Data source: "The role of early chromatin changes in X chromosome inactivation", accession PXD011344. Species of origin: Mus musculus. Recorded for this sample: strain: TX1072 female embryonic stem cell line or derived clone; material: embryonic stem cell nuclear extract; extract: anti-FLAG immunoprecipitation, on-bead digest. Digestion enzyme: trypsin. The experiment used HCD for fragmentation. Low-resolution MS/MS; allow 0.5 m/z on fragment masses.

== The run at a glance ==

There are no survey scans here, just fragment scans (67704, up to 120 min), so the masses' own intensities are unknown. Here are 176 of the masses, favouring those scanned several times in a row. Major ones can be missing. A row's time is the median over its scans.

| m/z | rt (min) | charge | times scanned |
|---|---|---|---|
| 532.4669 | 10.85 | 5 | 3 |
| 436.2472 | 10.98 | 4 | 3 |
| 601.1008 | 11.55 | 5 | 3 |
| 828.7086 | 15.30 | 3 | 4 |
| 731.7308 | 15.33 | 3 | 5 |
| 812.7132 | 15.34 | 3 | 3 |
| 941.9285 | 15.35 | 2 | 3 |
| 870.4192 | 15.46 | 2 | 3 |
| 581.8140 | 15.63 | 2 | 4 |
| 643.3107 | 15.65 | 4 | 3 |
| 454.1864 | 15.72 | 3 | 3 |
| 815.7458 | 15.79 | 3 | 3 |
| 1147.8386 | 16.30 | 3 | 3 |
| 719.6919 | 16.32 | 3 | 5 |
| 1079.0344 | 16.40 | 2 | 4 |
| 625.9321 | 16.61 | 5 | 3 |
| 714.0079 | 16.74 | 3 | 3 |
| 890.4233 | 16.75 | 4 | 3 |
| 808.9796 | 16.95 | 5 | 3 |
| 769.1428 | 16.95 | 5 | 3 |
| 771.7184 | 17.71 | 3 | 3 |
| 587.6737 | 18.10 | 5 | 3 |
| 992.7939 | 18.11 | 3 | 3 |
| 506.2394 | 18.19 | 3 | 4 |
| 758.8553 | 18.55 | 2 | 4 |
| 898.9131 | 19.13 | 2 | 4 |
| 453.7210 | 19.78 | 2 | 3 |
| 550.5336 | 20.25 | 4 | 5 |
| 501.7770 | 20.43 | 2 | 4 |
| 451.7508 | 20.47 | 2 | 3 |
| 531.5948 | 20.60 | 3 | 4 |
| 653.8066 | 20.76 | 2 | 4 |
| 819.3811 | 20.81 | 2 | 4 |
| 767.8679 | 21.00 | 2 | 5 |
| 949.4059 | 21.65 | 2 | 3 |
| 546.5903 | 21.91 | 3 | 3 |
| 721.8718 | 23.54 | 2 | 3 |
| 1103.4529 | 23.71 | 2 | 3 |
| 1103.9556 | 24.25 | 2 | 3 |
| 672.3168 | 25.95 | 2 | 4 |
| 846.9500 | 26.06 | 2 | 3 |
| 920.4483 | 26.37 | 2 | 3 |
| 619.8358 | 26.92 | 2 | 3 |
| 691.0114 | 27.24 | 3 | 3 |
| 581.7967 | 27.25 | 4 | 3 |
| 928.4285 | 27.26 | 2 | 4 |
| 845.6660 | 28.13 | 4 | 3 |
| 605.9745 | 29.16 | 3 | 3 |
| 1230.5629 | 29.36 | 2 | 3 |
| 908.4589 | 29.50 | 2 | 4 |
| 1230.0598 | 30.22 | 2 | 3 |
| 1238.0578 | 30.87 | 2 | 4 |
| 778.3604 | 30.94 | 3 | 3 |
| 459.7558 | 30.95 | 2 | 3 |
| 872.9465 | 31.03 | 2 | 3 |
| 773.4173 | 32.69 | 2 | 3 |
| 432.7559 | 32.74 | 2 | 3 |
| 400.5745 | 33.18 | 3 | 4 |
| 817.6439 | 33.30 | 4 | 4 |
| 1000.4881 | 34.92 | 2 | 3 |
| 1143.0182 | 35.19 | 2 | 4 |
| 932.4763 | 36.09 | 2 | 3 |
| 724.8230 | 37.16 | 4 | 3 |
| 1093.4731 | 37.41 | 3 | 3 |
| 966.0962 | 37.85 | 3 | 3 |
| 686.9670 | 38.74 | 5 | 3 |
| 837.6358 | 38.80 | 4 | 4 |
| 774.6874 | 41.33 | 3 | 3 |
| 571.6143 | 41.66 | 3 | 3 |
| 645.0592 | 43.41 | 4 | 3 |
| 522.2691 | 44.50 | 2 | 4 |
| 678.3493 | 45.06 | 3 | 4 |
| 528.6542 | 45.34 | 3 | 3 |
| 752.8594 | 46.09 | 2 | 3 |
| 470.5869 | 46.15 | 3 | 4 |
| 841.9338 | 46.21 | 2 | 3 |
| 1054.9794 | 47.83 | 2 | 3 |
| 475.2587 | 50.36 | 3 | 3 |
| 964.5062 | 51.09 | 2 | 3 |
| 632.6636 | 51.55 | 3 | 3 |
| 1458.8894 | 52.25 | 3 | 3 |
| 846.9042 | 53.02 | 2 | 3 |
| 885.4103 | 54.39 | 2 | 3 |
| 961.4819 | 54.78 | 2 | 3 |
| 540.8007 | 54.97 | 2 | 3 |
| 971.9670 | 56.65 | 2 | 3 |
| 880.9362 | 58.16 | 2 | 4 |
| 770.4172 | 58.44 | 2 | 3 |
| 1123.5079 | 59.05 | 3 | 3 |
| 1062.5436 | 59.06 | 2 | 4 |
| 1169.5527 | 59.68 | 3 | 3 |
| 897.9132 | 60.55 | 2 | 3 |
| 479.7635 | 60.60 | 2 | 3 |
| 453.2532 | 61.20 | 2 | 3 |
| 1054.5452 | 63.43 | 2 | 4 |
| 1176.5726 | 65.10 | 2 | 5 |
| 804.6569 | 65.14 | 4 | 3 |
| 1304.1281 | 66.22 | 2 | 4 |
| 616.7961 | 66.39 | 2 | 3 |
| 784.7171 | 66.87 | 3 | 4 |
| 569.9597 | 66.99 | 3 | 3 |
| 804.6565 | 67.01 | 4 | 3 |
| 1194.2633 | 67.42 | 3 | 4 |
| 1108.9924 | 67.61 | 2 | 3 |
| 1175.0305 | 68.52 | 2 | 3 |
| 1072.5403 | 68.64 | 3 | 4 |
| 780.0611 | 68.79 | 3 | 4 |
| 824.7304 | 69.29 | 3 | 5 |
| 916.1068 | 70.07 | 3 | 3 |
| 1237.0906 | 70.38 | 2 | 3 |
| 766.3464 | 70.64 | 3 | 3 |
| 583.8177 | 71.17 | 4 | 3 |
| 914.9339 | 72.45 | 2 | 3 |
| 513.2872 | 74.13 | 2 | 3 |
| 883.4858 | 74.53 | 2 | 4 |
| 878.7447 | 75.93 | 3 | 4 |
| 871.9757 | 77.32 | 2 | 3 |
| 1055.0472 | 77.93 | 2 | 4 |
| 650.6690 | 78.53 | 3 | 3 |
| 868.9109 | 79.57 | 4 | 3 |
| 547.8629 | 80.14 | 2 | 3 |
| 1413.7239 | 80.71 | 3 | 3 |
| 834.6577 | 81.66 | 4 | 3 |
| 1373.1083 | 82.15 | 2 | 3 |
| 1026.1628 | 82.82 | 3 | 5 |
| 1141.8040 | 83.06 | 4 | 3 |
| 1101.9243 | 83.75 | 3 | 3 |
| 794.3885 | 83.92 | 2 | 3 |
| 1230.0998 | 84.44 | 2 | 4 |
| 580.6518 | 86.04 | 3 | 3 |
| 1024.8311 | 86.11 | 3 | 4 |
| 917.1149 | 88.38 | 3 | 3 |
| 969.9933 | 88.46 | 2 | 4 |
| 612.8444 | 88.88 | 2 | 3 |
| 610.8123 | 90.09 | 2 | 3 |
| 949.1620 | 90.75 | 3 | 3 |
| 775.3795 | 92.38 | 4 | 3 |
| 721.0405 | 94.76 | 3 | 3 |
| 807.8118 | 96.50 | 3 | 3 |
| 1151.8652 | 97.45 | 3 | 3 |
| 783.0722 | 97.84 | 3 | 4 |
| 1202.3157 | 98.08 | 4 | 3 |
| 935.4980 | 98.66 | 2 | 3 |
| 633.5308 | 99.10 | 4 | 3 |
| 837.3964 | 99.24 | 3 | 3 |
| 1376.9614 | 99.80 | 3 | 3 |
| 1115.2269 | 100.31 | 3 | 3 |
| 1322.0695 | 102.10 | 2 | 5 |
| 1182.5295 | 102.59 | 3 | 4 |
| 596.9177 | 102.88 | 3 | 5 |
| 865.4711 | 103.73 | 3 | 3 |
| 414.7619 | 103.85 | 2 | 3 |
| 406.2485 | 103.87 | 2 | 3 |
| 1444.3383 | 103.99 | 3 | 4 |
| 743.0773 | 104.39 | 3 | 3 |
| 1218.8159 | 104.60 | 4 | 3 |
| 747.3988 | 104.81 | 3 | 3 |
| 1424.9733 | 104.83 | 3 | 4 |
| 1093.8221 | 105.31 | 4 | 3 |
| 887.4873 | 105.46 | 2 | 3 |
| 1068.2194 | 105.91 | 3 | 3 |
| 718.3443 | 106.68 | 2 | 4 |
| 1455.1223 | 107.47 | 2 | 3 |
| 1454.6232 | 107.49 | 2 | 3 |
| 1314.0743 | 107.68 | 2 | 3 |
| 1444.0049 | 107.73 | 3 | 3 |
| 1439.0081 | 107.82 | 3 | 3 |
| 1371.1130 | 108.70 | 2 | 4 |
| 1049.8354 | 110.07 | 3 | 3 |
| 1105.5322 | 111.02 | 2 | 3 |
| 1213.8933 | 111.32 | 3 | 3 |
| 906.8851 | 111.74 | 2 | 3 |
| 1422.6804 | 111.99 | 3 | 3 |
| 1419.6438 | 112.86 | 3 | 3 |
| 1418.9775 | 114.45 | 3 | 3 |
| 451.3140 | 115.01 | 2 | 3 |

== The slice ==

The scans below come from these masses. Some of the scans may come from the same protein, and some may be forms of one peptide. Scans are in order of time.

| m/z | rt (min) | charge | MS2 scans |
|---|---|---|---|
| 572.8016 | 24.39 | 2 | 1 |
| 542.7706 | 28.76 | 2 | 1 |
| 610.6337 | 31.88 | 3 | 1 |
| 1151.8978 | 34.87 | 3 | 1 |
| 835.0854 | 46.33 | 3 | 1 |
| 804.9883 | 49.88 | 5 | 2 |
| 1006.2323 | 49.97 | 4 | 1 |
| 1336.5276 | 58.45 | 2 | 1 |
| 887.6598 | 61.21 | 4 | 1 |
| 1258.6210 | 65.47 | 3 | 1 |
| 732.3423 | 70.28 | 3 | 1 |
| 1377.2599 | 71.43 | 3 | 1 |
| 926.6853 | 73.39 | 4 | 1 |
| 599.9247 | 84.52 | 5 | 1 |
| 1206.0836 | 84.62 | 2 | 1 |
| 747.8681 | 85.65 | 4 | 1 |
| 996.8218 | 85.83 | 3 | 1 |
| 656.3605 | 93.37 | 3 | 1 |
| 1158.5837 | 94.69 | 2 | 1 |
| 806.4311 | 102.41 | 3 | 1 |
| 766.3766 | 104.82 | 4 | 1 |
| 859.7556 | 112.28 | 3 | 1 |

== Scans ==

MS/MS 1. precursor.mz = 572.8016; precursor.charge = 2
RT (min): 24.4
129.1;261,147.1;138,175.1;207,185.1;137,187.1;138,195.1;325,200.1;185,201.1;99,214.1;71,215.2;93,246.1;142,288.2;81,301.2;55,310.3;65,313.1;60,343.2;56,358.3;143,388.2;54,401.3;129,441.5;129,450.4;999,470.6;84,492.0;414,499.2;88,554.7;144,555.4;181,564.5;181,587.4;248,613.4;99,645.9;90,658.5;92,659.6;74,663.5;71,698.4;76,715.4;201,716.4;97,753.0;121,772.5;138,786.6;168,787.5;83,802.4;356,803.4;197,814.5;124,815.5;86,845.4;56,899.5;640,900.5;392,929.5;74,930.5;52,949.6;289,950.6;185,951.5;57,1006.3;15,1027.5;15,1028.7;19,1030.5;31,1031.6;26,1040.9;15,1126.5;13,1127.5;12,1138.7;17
Explained peaks:
- y1, 175.1
- b3, 246.1
- y2, 288.2
- b4, 343.2
- y6^2, 358.3
- y3, 401.3
- y8^2, 450.4
- y9-18^2, 492.0
- y4-17, 499.2
- y5, 587.4
- y6-17, 698.4
- y6, 715.4
- y6 13C, 716.4
- y7, 802.4
- y7 13C, 803.4
- y8, 899.5
- y8 13C, 900.5
Candidate: SGTPSQADILR
ID confidence: 0.99
Close rivals: nothing close

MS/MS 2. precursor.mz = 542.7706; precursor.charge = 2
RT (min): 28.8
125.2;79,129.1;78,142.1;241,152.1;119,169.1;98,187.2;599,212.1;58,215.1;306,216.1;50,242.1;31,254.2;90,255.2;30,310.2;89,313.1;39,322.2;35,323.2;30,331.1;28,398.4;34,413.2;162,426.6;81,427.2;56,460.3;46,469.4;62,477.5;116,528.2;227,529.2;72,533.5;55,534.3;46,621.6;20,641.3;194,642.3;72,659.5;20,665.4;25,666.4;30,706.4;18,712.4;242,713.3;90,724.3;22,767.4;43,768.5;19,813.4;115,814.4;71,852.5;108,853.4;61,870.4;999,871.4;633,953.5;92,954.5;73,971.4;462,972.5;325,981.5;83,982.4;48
Explained peaks:
- y1-18, 129.1
- a2, 187.2
- b2, 215.1
- b3-18, 254.2
- y2, 310.2
- y3, 413.2
- y4, 528.2
- y4 13C, 529.2
- y5, 641.3
- y5 13C, 642.3
- y6, 712.4
- y6 13C, 713.3
- y7, 813.4
- y7 13C, 814.4
- y8-18, 852.5
- y8, 870.4
- y8 13C, 871.4
- y9-18, 953.5
- y9, 971.4
- y9 13C, 972.5
Candidate: LTGTAIDCYK
ID confidence: 0.99
Close rivals: nothing close

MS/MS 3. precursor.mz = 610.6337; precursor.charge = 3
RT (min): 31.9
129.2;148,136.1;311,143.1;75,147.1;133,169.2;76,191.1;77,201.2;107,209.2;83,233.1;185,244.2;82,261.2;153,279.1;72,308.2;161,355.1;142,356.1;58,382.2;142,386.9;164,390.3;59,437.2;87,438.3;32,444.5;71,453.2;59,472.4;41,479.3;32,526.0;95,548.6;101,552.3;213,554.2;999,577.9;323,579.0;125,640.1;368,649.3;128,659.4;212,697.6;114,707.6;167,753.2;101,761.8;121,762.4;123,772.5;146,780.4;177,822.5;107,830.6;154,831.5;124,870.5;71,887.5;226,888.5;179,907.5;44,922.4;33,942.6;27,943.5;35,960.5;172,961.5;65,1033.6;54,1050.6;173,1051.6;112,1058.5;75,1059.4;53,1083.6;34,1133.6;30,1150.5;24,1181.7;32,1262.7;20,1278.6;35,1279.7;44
Explained peaks:
- y1-18, 129.2
- imm. Y, 136.1
- a2, 143.1
- y1, 147.1
- y2-17, 244.2
- y2, 261.2
- b3, 308.2
- b7-18^2 or b7-17^2, 382.2
- y6^2, 386.9
- y3, 390.3
- b4, 437.2
- b4 13C, 438.3
- y7^2, 444.5
- b8^2, 472.4
- y8^2, 526.0
- b5, 552.3
- y13^3, 554.2
- y14^3, 577.9
- y10^2, 640.1
- b6, 649.3
- y5, 659.4
- y11^2, 697.6
- y12^2, 761.8
- y6, 772.5
- b7, 780.4
- y13^2, 830.6
- y7-17, 870.5
- y7, 887.5
- b8, 943.5
- y8-17, 1033.6
- y8, 1050.6
- y8 13C, 1051.6
- b9, 1058.5
- b9 13C, 1059.4
- y9, 1181.7
- y10, 1278.6
Candidate: VAHEDPMYDIIRENK
ID confidence: 0.99
Close rivals: nothing close

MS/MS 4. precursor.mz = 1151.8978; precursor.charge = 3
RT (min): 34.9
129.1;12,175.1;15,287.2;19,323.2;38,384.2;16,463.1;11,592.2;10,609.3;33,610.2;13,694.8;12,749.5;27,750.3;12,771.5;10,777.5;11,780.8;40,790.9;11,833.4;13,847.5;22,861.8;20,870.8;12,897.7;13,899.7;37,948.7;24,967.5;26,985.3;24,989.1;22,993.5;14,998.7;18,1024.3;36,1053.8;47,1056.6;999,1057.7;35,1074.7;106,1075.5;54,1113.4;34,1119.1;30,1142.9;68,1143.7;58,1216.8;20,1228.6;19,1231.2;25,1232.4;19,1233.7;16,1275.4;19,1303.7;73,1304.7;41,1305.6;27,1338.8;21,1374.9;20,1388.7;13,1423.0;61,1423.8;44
Explained peaks:
- b6, 609.3
- b6 13C, 610.2
- y19^2, 899.7
- y32^3, 1056.6
- y22^2, 1074.7
- y25^2, 1231.2
- y27^2, 1338.8
Candidate: TGQPPQPAQSGQQPPRPPASPDEPSVAASSVGSSR via the M+1 peak
ID confidence: 0.90
Close rivals: nothing close

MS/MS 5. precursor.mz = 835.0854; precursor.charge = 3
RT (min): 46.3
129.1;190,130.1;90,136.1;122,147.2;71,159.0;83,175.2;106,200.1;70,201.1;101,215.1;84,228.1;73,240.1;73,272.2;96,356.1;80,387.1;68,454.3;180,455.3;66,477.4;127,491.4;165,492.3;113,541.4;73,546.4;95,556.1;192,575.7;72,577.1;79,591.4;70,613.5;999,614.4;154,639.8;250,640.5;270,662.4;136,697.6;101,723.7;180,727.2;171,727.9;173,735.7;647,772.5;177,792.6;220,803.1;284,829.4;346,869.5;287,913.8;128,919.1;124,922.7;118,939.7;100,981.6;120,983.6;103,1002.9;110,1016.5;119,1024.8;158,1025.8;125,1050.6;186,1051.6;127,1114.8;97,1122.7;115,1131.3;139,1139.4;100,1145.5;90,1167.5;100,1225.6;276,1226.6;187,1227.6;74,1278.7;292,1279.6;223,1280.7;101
Relative to scan 3, this peptide measures about 673.36 Da heavier. Recurring here: that scan's y1, y6, y8, y10, y10^2 and y11^2. Shifted by that mass: scan 3's b3 to 981.6 (b8 here), b5 to 1225.6 (b10 here).
Explained peaks:
- y1-18, 129.1
- imm. Y, 136.1
- y1, 147.2
- a2, 215.1
- b8^2, 491.4
- y4, 546.4
- b9^2, 556.1
- y9^2, 591.4
- b10^2, 613.5
- y10^2, 639.8
- y11^2, 697.6
- y6, 772.5
- prec-18^3, 829.4
- y7-18, 869.5
- b8, 981.6
- y8, 1050.6
- y8 13C, 1051.6
- y18^2, 1131.3
- b10, 1225.6
- b10 13C, 1226.6
- y10, 1278.7
- y10 13C, 1279.6
Candidate: LEQFRVAHEDPMYDIIRENK
ID confidence: 0.99
Close rivals: nothing close

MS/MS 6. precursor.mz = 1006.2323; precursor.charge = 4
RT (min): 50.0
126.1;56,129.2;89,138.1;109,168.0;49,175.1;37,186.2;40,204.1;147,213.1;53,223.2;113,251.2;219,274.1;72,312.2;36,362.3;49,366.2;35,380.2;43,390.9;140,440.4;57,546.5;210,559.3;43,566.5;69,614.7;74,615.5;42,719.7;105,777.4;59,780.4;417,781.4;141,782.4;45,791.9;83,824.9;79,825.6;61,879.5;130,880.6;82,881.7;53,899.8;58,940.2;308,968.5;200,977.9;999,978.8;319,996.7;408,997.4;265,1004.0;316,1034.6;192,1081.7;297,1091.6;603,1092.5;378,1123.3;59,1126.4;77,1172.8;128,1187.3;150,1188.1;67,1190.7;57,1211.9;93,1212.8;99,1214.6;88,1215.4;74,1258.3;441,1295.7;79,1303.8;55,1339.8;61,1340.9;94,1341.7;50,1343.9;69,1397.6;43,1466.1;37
Explained peaks:
- b2^2, 126.1
- y1, 175.1
- a2, 223.2
- b2, 251.2
- b3-18, 362.3
- y3-17, 366.2
- b3, 380.2
- y7^2, 390.9
- y8^2, 440.4
- y10^2, 546.5
- b9^2, 566.5
- b6, 777.4
- y7, 780.4
- y7 13C, 781.4
- b20^3, 791.9
- y15^2, 824.9
- y8, 879.5
- y8 13C, 880.6
- b25^3, 977.9
- y27^3, 996.7
- y18^2, 1004.0
- b8, 1034.6
- y10, 1091.6
- y10 13C, 1092.5
- b19^2, 1123.3
- b20^2, 1187.3
- y32^3, 1214.6
- y24-18^2, 1339.8
Candidate: HLESFYEKPPPGFIKEDETKPEDCIPDVPGNEHAR via the M+1 peak
ID confidence: 0.75
Close rivals: nothing close

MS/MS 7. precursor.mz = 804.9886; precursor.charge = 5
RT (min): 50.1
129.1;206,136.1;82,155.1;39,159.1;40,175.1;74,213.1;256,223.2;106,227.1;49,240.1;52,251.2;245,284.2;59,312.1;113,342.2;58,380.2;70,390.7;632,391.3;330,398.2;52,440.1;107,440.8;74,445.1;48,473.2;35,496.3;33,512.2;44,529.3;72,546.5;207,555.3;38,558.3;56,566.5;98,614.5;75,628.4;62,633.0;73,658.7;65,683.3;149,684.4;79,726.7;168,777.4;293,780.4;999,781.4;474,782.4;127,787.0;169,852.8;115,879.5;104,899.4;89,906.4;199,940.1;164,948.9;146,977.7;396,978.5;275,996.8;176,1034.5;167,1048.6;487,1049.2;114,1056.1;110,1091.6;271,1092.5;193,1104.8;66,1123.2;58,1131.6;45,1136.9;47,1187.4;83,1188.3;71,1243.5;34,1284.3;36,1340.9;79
Explained peaks:
- imm. Y, 136.1
- y1, 175.1
- a2, 223.2
- b2, 251.2
- y6^2, 342.2
- b3, 380.2
- y7^2, 390.7
- y4, 512.2
- y10^2, 546.5
- b9^2, 566.5
- y6, 683.3
- y6 13C, 684.4
- b6, 777.4
- y7, 780.4
- y7 13C, 781.4
- y8, 879.5
- y24^3 or b23-18^3, 899.4
- b7, 906.4
- b25^3, 977.7
- y27^3, 996.8
- b8, 1034.5
- b27^3, 1048.6
- y10, 1091.6
- y10 13C, 1092.5
- b19^2, 1123.2
- b9, 1131.6
- b20^2, 1187.4
Candidate: HLESFYEKPPPGFIKEDETKPEDCIPDVPGNEHAR
ID confidence: 0.98
Close rivals: nothing close

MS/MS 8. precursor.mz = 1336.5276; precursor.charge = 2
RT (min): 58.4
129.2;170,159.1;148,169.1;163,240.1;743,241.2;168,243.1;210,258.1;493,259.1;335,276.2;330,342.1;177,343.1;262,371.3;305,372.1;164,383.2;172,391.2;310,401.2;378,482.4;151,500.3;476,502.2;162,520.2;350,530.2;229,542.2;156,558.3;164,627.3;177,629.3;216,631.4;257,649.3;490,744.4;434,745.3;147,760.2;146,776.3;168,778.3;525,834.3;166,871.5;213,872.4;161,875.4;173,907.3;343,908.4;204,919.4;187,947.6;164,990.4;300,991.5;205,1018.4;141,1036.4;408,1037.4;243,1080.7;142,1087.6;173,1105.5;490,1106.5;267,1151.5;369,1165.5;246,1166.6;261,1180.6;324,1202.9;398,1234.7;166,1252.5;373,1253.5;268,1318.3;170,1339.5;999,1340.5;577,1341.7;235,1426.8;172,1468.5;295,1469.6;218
Explained peaks:
- y1-18, 129.2
- a2, 159.1
- b2-18, 169.1
- b3-18, 240.1
- b3, 258.1
- y2, 276.2
- b4, 371.3
- y3, 391.2
- b5-18, 482.4
- b5, 500.3
- y4-18, 502.2
- y4, 520.2
- b6, 629.3
- y5, 649.3
- b7, 744.4
- b7 13C, 745.3
- y6-18, 760.2
- y6, 778.3
- b8, 875.4
- y7, 907.3
- y7 13C, 908.4
- b9, 990.4
- b9 13C, 991.5
- y8-18, 1018.4
- y8, 1036.4
- y8 13C, 1037.4
- b10, 1105.5
- b10 13C, 1106.5
- y19^2, 1151.5
- y9, 1165.5
- y10, 1252.5
- y10 13C, 1253.5
- y11, 1339.5
- y11 13C, 1340.5
- y12, 1468.5
- y12 13C, 1469.6
Candidate: VSALEEDMDDVESSEEEEEEDEK
ID confidence: 0.99
Close rivals: nothing close

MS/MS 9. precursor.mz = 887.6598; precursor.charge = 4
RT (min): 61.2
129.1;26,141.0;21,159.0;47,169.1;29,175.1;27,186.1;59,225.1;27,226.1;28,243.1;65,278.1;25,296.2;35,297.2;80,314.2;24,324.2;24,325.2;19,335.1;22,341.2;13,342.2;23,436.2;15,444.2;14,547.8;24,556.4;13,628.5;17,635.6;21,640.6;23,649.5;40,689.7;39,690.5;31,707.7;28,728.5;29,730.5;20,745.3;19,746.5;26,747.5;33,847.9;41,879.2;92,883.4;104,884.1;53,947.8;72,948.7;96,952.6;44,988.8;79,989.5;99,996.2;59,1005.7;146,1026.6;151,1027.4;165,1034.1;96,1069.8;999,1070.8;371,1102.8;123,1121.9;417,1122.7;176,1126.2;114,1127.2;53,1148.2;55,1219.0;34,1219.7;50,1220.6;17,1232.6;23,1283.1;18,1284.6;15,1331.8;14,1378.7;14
Explained peaks:
- imm. W, 159.0
- b2-17, 169.1
- y1, 175.1
- b2, 186.1
- b3-18, 225.1
- b3-17, 226.1
- b3, 243.1
- a4, 314.2
- b4-18, 324.2
- b4, 342.2
- b11^2, 649.5
- y16^2, 847.9
- b24-18^3, 879.2
- prec-18^4, 883.4
- y18^2, 947.8
- y19^2, 1005.7
- y27^3, 1026.6
- y20^2 or y28^3, 1069.8
- y29^3, 1102.8
- y30^3, 1121.9
- y21^2, 1126.2
- y22^2, 1219.0
Candidate: ANGVEINREQWIQDAEECD[-18.0106]RAGSVATCQAVM[+15.9949]R
ID confidence: 0.10
Close rivals: ANGVEINREQWIQDAEECDRAGS[-18.0106]VATCQAVM[+15.9949]R, probability 0.10; ANGVEINREQWIQDAEE[-18.0106]CDRAGSVATCQAVM[+15.9949]R, probability 0.10; ANGVEINREQWIQDAEECDRAGSVAT[-18.0106]CQAVM[+15.9949]R, probability 0.05

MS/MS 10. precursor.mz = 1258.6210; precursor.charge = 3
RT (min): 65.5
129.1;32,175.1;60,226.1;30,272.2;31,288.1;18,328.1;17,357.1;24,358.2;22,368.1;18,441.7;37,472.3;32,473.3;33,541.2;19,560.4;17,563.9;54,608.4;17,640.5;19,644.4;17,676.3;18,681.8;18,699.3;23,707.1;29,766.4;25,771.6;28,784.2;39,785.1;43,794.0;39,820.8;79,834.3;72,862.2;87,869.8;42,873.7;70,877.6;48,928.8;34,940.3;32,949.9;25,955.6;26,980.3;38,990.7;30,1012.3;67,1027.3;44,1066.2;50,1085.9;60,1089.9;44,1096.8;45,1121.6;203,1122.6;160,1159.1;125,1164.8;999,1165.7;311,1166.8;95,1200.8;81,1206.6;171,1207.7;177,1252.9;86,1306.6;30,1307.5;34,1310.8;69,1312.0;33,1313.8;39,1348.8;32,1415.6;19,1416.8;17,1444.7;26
Explained peaks:
- y1, 175.1
- y3-18, 357.1
- y8^2, 441.7
- y4, 472.3
- y10^2, 563.9
- y17^2, 877.6
- b10, 980.3
- y20^2, 1012.3
- y21^2, 1085.9
- y36^3, 1206.6
- b14, 1415.6
- b14 13C, 1416.8
Candidate: RVSTSAFGSSNSSFSTFPTASPGSLGEPFPANKPSLR via the M+1 peak
ID confidence: 0.25
Close rivals: RVSTSAFGSSN[+0.9840]SSFSTFPTASPGSLGEPFPANKPSLR, probability 0.20; RVSTSAFGSSNSSFSTFPTASPGSLGEPFPAN[+0.9840]KPSLR, probability 0.10; R[+0.9840]VSTSAFGSSNSSFSTFPTASPGSLGEPFPANKPSLR, probability 0.05

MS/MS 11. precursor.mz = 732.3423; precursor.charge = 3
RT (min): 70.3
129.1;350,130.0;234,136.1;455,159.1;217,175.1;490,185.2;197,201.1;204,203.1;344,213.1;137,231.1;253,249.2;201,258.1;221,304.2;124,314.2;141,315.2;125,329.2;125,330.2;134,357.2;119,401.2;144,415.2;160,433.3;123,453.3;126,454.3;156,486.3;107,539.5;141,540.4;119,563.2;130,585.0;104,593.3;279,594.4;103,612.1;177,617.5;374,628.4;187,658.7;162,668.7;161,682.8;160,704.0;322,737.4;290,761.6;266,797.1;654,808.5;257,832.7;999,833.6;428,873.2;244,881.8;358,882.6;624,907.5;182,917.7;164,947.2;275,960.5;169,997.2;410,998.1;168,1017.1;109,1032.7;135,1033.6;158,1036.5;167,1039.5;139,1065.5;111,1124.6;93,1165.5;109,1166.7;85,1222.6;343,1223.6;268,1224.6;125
Explained peaks: nothing assigned
Candidate: unknown

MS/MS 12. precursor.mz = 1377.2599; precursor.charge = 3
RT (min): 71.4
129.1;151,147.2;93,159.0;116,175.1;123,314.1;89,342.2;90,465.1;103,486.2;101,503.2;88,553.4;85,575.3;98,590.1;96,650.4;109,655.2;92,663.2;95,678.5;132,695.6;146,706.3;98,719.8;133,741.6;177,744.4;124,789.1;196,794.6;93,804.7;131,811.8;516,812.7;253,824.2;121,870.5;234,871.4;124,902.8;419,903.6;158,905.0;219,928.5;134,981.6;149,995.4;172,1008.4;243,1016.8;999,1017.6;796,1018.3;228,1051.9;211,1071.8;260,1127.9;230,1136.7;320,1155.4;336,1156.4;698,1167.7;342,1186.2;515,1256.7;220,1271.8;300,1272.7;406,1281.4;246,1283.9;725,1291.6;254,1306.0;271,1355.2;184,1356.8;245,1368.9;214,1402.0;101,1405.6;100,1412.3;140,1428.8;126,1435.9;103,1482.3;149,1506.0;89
Explained peaks: nothing assigned
Candidate: none found

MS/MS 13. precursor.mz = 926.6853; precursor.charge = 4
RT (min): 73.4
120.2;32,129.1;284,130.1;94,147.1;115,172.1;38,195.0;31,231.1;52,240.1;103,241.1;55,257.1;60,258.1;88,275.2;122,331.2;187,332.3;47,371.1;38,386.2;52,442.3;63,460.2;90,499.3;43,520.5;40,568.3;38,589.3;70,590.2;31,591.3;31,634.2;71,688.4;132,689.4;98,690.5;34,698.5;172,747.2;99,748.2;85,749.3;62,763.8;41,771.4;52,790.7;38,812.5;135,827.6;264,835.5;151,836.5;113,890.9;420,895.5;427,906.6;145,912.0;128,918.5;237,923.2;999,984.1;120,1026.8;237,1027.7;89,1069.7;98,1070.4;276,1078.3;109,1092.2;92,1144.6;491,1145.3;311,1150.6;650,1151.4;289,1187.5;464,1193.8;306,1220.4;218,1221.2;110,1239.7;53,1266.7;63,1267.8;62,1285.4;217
Explained peaks:
- imm. F, 120.2
- y1-18, 129.1
- y1, 147.1
- b2, 172.1
- y3, 331.2
- y4-18, 442.3
- y4, 460.2
- b9^2, 520.5
- y5, 589.3
- y5 13C, 590.2
- b11^2, 634.2
- y6, 688.4
- b13^2, 763.8
- y7, 835.5
- y8, 906.6
- b18^2, 1026.8
- b11, 1266.7
- b11 13C, 1267.8
Candidate: NGSFWRPPPLNPYLHGMSEEQETEAFVEEPSK via the M+1 peak
ID confidence: 0.85
Close rivals: nothing close

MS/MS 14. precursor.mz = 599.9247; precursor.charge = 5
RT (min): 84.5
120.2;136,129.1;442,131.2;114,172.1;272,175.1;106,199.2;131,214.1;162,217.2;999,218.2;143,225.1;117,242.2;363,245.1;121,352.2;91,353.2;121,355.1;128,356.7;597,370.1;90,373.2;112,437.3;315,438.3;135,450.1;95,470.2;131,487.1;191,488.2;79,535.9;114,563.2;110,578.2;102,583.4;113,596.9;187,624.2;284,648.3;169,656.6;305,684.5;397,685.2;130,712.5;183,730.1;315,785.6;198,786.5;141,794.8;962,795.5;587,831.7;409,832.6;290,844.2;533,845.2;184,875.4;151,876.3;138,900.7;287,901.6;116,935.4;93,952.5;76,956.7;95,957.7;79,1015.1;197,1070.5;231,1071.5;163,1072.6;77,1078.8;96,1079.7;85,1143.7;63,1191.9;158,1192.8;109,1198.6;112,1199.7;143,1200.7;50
Explained peaks:
- imm. F, 120.2
- y1, 175.1
- a2, 217.2
- b2, 245.1
- b3-18, 355.1
- y5^2, 356.7
- b3, 373.2
- y3, 437.3
- y8^2, 535.9
- y13^3, 563.2
- y10^2, 656.6
- y5, 712.5
- y11^2, 730.1
- y12-18^2, 785.6
- y12^2 or y19^3, 794.8
- y13^2, 844.2
- y21^3, 875.4
- y14^2, 900.7
- y7, 956.7
- y8, 1070.5
- y8 13C, 1071.5
- y17^2, 1078.8
- y19^2, 1191.9
- y9, 1198.6
Candidate: MLQIQPEKDIIVEFIKNEDFKYVR
ID confidence: 0.99
Close rivals: nothing close

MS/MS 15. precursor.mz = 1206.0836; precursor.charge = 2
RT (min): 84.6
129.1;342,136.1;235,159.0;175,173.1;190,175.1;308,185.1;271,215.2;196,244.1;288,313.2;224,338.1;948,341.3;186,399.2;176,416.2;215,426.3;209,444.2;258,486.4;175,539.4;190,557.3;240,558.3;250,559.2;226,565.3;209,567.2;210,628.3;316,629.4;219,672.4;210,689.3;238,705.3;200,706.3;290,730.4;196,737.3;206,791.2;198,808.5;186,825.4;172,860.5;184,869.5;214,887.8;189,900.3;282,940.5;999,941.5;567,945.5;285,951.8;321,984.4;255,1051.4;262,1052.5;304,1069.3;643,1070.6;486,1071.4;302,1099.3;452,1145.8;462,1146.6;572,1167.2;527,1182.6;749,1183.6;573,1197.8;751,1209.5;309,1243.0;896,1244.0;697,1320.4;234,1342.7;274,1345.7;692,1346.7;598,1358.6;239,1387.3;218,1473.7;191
Explained peaks:
- imm. Y, 136.1
- y1, 175.1
- b2, 215.2
- a3, 244.1
- y2, 338.1
- a5, 416.2
- b5-18, 426.3
- b5, 444.2
- b6-18, 539.4
- b6, 557.3
- y4, 567.2
- b7, 672.4
- y5, 730.4
- y11^2, 737.3
- y6-18, 825.4
- y7, 940.5
- y7 13C, 941.5
- y15^2, 984.4
- y8-18, 1051.4
- y8-17, 1052.5
- y8, 1069.3
- y17^2, 1070.6
- y18^2, 1099.3
- y9, 1182.6
- y9 13C, 1183.6
- b12, 1342.7
- y10, 1345.7
- y10 13C, 1346.7
- y11, 1473.7
Candidate: LTGTAIDCYKYLEPLYNDYR
ID confidence: 0.99
Close rivals: nothing close

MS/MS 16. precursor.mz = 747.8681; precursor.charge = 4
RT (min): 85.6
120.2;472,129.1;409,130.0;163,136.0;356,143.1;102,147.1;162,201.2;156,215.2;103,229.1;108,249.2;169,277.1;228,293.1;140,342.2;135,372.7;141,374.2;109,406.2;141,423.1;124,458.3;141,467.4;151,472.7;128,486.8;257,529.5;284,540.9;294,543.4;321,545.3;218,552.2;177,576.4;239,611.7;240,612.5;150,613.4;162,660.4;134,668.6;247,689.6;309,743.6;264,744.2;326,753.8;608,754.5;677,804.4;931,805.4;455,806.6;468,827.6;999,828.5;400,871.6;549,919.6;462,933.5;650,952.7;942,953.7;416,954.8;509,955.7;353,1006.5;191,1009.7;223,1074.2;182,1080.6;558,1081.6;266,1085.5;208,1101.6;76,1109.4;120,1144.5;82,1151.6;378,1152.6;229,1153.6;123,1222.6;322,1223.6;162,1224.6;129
Explained peaks:
- imm. F, 120.2
- y1-18, 129.1
- imm. Y, 136.0
- y1, 147.1
- y2-17, 229.1
- y3 or y7^2, 374.2
- y9^2, 467.4
- b9^2, 486.8
- y10^2, 540.9
- b10^2, 543.4
- y5, 545.3
- b14^3, 552.2
- y11^2, 576.4
- b16^3 or b5-17, 613.4
- y6, 660.4
- y13^2, 668.6
- b12^2, 689.6
- prec-18^4, 743.6
- b13^2, 753.8
- y8, 804.4
- y8 13C, 805.4
- y15^2, 806.6
- b14^2, 827.6
- b16^2, 919.6
- y9, 933.5
- y17^2, 952.7
- y10, 1080.6
- y10 13C, 1081.6
- b10, 1085.5
- y20^2, 1109.4
- y21^2, 1144.5
- y11, 1151.6
- y11 13C, 1152.6
- y12, 1222.6
- y12 13C, 1223.6
Candidate: KEDEKAAAEIYEEFLAAFEGSDGNKVK
ID confidence: 0.99
Close rivals: nothing close

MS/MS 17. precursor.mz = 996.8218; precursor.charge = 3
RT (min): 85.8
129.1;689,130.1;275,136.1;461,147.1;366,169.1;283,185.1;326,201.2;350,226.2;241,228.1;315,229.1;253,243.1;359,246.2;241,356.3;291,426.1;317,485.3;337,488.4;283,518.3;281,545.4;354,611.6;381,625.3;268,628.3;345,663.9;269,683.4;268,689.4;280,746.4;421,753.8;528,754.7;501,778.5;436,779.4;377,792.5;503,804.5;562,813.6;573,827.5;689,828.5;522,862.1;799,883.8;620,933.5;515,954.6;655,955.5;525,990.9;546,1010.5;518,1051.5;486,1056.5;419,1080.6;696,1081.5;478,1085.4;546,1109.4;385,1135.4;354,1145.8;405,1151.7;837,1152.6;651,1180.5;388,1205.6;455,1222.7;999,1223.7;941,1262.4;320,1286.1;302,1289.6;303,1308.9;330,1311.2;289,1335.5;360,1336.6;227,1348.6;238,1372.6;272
Same neutral mass as scan 16, in a different charge state and at about the same time. The peaks in common include that scan's y1, y5, y8, y9, y10, y11, y12 and y20^2.
Explained peaks:
- y1-18, 129.1
- imm. Y, 136.1
- y1, 147.1
- y2, 246.2
- y3-18, 356.3
- b4-17, 485.3
- y4, 488.4
- y5, 545.4
- b11^2, 625.3
- b6-18, 683.4
- b12^2, 689.4
- b13^2, 753.8
- y8, 804.5
- b14^2, 827.5
- b15^2, 883.8
- y9, 933.5
- prec-18^3, 990.9
- y10, 1080.6
- y10 13C, 1081.5
- y20^2, 1109.4
- y11, 1151.7
- y11 13C, 1152.6
- y22^2, 1180.5
- y12, 1222.7
- y12 13C, 1223.7
- y24^2, 1308.9
- b25^2, 1372.6
Candidate: KEDEKAAAEIYEEFLAAFEGSDGNKVK
ID confidence: 0.99
Close rivals: nothing close

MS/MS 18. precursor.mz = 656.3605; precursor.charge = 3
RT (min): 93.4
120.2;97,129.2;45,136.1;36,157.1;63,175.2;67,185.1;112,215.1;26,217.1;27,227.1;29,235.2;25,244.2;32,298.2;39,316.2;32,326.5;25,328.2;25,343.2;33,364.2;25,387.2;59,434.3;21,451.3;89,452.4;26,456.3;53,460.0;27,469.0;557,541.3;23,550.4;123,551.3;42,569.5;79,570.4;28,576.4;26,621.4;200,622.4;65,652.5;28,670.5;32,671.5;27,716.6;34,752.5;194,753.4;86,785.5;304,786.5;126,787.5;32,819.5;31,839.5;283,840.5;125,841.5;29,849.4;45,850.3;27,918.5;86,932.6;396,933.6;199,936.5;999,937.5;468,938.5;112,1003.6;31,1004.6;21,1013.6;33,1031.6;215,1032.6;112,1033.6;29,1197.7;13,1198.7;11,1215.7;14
Explained peaks:
- imm. F, 120.2
- imm. Y, 136.1
- y1-18, 157.1
- y1, 175.2
- b2-17, 227.1
- b2, 244.2
- b3, 343.2
- y3-17, 434.3
- y3, 451.3
- y3 13C, 452.4
- b4, 456.3
- y8^2, 469.0
- y4, 550.4
- b5, 569.5
- b5 13C, 570.4
- y5, 621.4
- y5 13C, 622.4
- b6-18, 652.5
- b6, 670.5
- y6, 752.5
- y6 13C, 753.4
- b7, 785.5
- b7 13C, 786.5
- y7, 839.5
- y8-18, 918.5
- b8, 932.6
- b8 13C, 933.6
- y8, 936.5
- y8 13C, 937.5
- b9-18, 1013.6
- b9, 1031.6
- b9 13C, 1032.6
- b11-18, 1197.7
- b11, 1215.7
Candidate: KDVLLTDFVPSMAVYIR
ID confidence: 0.99
Close rivals: nothing close

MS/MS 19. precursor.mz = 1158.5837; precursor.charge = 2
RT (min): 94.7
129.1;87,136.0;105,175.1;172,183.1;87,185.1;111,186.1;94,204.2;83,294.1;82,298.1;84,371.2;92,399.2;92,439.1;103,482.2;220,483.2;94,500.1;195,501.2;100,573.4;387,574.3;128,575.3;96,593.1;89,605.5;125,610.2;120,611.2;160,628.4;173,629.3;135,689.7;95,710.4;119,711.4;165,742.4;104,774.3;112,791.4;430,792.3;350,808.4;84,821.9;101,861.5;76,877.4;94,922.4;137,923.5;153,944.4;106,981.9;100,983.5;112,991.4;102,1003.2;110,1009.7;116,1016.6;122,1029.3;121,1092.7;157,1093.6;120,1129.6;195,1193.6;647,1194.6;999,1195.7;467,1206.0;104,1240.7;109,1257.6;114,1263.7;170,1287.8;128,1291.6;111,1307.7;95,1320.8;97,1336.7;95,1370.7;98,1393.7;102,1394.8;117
Explained peaks: nothing assigned
Candidate: not identified

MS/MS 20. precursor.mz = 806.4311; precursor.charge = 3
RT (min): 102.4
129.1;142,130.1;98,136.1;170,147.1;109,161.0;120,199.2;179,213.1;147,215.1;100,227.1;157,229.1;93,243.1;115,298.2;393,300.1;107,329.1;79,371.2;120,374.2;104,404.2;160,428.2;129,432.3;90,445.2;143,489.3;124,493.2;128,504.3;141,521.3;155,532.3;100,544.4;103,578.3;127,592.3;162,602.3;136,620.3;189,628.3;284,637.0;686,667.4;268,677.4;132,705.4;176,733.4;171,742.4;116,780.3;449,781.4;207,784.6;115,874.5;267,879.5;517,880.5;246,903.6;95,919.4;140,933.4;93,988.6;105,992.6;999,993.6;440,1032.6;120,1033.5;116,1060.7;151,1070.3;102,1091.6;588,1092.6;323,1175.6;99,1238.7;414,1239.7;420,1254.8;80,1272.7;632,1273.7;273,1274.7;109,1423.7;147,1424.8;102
Explained peaks:
- y1-18, 129.1
- imm. Y, 136.1
- y1, 147.1
- a2, 199.2
- b2, 227.1
- y2-17, 229.1
- y3-18, 329.1
- y4, 404.2
- y5, 532.3
- b5, 592.3
- y12^2, 637.0
- b6, 705.4
- y7-18, 742.4
- y8, 874.5
- b8, 903.6
- b9, 1032.6
- y10, 1060.7
- y11, 1175.6
- y12-18, 1254.8
- y12, 1272.7
- y12 13C, 1273.7
Candidate: LISDYIVVEIPDSVNDLQGTVK
ID confidence: 0.99
Close rivals: nothing close

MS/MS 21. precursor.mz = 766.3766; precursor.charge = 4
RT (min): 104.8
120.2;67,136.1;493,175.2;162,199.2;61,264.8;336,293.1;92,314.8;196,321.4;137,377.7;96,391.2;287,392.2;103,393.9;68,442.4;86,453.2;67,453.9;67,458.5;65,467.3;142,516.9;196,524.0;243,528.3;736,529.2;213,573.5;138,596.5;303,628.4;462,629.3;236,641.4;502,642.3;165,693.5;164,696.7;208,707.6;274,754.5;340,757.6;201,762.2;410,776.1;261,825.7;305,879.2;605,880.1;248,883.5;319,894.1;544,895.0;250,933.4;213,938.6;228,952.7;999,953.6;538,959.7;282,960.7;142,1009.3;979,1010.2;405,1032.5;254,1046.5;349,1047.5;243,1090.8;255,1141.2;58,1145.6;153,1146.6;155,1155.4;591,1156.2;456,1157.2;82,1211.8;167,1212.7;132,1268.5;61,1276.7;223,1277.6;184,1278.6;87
Explained peaks:
- imm. F, 120.2
- imm. Y, 136.1
- y1, 175.2
- b2-17, 199.2
- y4^2, 264.8
- y5^2, 321.4
- y6^2, 377.7
- y3, 391.2
- y3 13C, 392.2
- b7^2, 393.9
- y7^2, 442.4
- b8^2, 467.3
- b9^2, 516.9
- y8^2, 524.0
- y4, 528.3
- y4 13C, 529.2
- b10^2, 573.5
- y14^3, 596.5
- y5, 641.4
- y5 13C, 642.3
- b12^2, 707.6
- y6, 754.5
- prec-18^4, 762.2
- y12^2, 776.1
- y13^2, 825.7
- b15^2, 879.2
- y7, 883.5
- y14^2, 894.1
- b8, 933.4
- b16^2, 952.7
- y15^2, 959.7
- b17^2, 1009.3
- b9, 1032.5
- y8, 1046.5
- y8 13C, 1047.5
- b18^2, 1090.8
- b10, 1145.6
- b19^2, 1155.4
- b20^2, 1211.8
- b21^2, 1268.5
- b11, 1276.7
- b11 13C, 1277.6
Candidate: SQNRNGEFVLMHVDEFIYELLHSER
ID confidence: 0.99
Close rivals: nothing close

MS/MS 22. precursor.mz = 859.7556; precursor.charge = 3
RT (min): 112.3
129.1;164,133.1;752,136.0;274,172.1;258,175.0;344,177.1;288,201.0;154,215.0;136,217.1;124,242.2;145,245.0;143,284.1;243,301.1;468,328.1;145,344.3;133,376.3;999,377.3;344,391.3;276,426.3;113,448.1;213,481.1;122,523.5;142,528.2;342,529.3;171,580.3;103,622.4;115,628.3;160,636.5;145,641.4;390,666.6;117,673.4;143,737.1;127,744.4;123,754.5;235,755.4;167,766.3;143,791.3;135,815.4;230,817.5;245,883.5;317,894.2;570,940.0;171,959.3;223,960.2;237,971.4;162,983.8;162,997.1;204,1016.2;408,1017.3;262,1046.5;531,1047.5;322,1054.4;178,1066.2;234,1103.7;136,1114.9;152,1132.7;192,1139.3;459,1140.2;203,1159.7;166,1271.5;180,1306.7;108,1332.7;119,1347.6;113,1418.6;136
Against scan 21, this peptide measures about 485.23 Da lighter. Recurring here: that scan's y1, y3, y4, y5, y6, y7, y8 and y14^2. Moved by the same mass, divided by the ion's charge: that scan's b8 to 448.1 (b4 here), b11 to 791.3 (b7 here), b15^2 to 636.5 (b11^2 here), b17^2 to 766.3 (b13^2 here).
Explained peaks:
- imm. Y, 136.0
- b2, 172.1
- y1, 175.0
- b3-17, 284.1
- b3, 301.1
- y3, 391.3
- b4, 448.1
- y4, 528.2
- y9^2, 580.3
- b11^2, 636.5
- y5, 641.4
- y6, 754.5
- b13^2, 766.3
- b7, 791.3
- y7, 883.5
- y14^2, 894.2
- y16^2, 1016.2
- y8, 1046.5
- y8 13C, 1047.5
- y18^2, 1139.3
- y9, 1159.7
- b11, 1271.5
- y10, 1306.7
- b12, 1418.6
Candidate: NGEFVLMHVDEFIYELLHSER
ID confidence: 0.99
Close rivals: nothing close

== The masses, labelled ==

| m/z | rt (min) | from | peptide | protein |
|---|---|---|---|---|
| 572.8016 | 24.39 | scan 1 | SGTPSQADILR | Prkdc |
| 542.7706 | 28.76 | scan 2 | LTGTAIDCYK | Prpf38a |
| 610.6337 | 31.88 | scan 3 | VAHEDPMYDIIRENK | rp9 |
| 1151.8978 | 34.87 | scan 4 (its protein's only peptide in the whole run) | TGQPPQPAQSGQQPPRPPASPDEPSVAASSVGSSR via the M+1 peak | Mtcl2 (rests on one peptide) |
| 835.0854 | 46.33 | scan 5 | LEQFRVAHEDPMYDIIRENK | rp9 |
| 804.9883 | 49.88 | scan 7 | HLESFYEKPPPGFIKEDETKPEDCIPDVPGNEHAR | rp9 |
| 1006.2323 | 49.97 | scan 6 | HLESFYEKPPPGFIKEDETKPEDCIPDVPGNEHAR via the M+1 peak (uncertain) | rp9, if the peptide is right |
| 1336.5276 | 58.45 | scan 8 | VSALEEDMDDVESSEEEEEEDEK | Prpf38a |
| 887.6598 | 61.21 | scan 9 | ANGVEINREQWIQDAEECD[-18.0106]RAGSVATCQAVM[+15.9949]R (only a guess) | Prpf6, if the peptide is right |
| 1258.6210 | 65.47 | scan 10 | RVSTSAFGSSNSSFSTFPTASPGSLGEPFPANKPSLR via the M+1 peak (only a guess) | Mcm3ap, if the peptide is right |
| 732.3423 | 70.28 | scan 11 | unknown | - |
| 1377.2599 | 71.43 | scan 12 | unknown | - |
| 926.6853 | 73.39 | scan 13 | NGSFWRPPPLNPYLHGMSEEQETEAFVEEPSK via the M+1 peak | U2surp |
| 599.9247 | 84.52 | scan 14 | MLQIQPEKDIIVEFIKNEDFKYVR | Prpf38a |
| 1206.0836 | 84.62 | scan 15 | LTGTAIDCYKYLEPLYNDYR | Prpf38a |
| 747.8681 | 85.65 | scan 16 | KEDEKAAAEIYEEFLAAFEGSDGNKVK | U2surp |
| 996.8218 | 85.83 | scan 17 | KEDEKAAAEIYEEFLAAFEGSDGNKVK | U2surp |
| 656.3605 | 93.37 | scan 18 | KDVLLTDFVPSMAVYIR | Dhrs7b |
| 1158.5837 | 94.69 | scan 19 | unknown | - |
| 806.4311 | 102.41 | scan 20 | LISDYIVVEIPDSVNDLQGTVK | Mcm3ap |
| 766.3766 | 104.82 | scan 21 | SQNRNGEFVLMHVDEFIYELLHSER | Prpf38a |
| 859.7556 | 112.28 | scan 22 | NGEFVLMHVDEFIYELLHSER | Prpf38a |

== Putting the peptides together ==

- Scans 2, 8, 14, 15, 21 and 22: 6 peptides of Pre-mRNA-splicing factor 38A (Prpf38a, Q4FK66). These scans cover residues 77-100, 109-128, 132-156 and 181-203 of its 312 residues.
- Scans 3, 5 and 7: 3 peptides of Retinitis pigmentosa 9 protein homolog (rp9, P97762). These scans cover residues 39-73 and 122-141 of its 213 residues. Scan 6 may belong here too.
- Scans 13, 16 and 17: 2 peptides of U2 snRNP-associated SURP motif-containing protein (U2surp, Q6NV83). These scans cover residues 107-133 and 499-530 of its 1029 residues.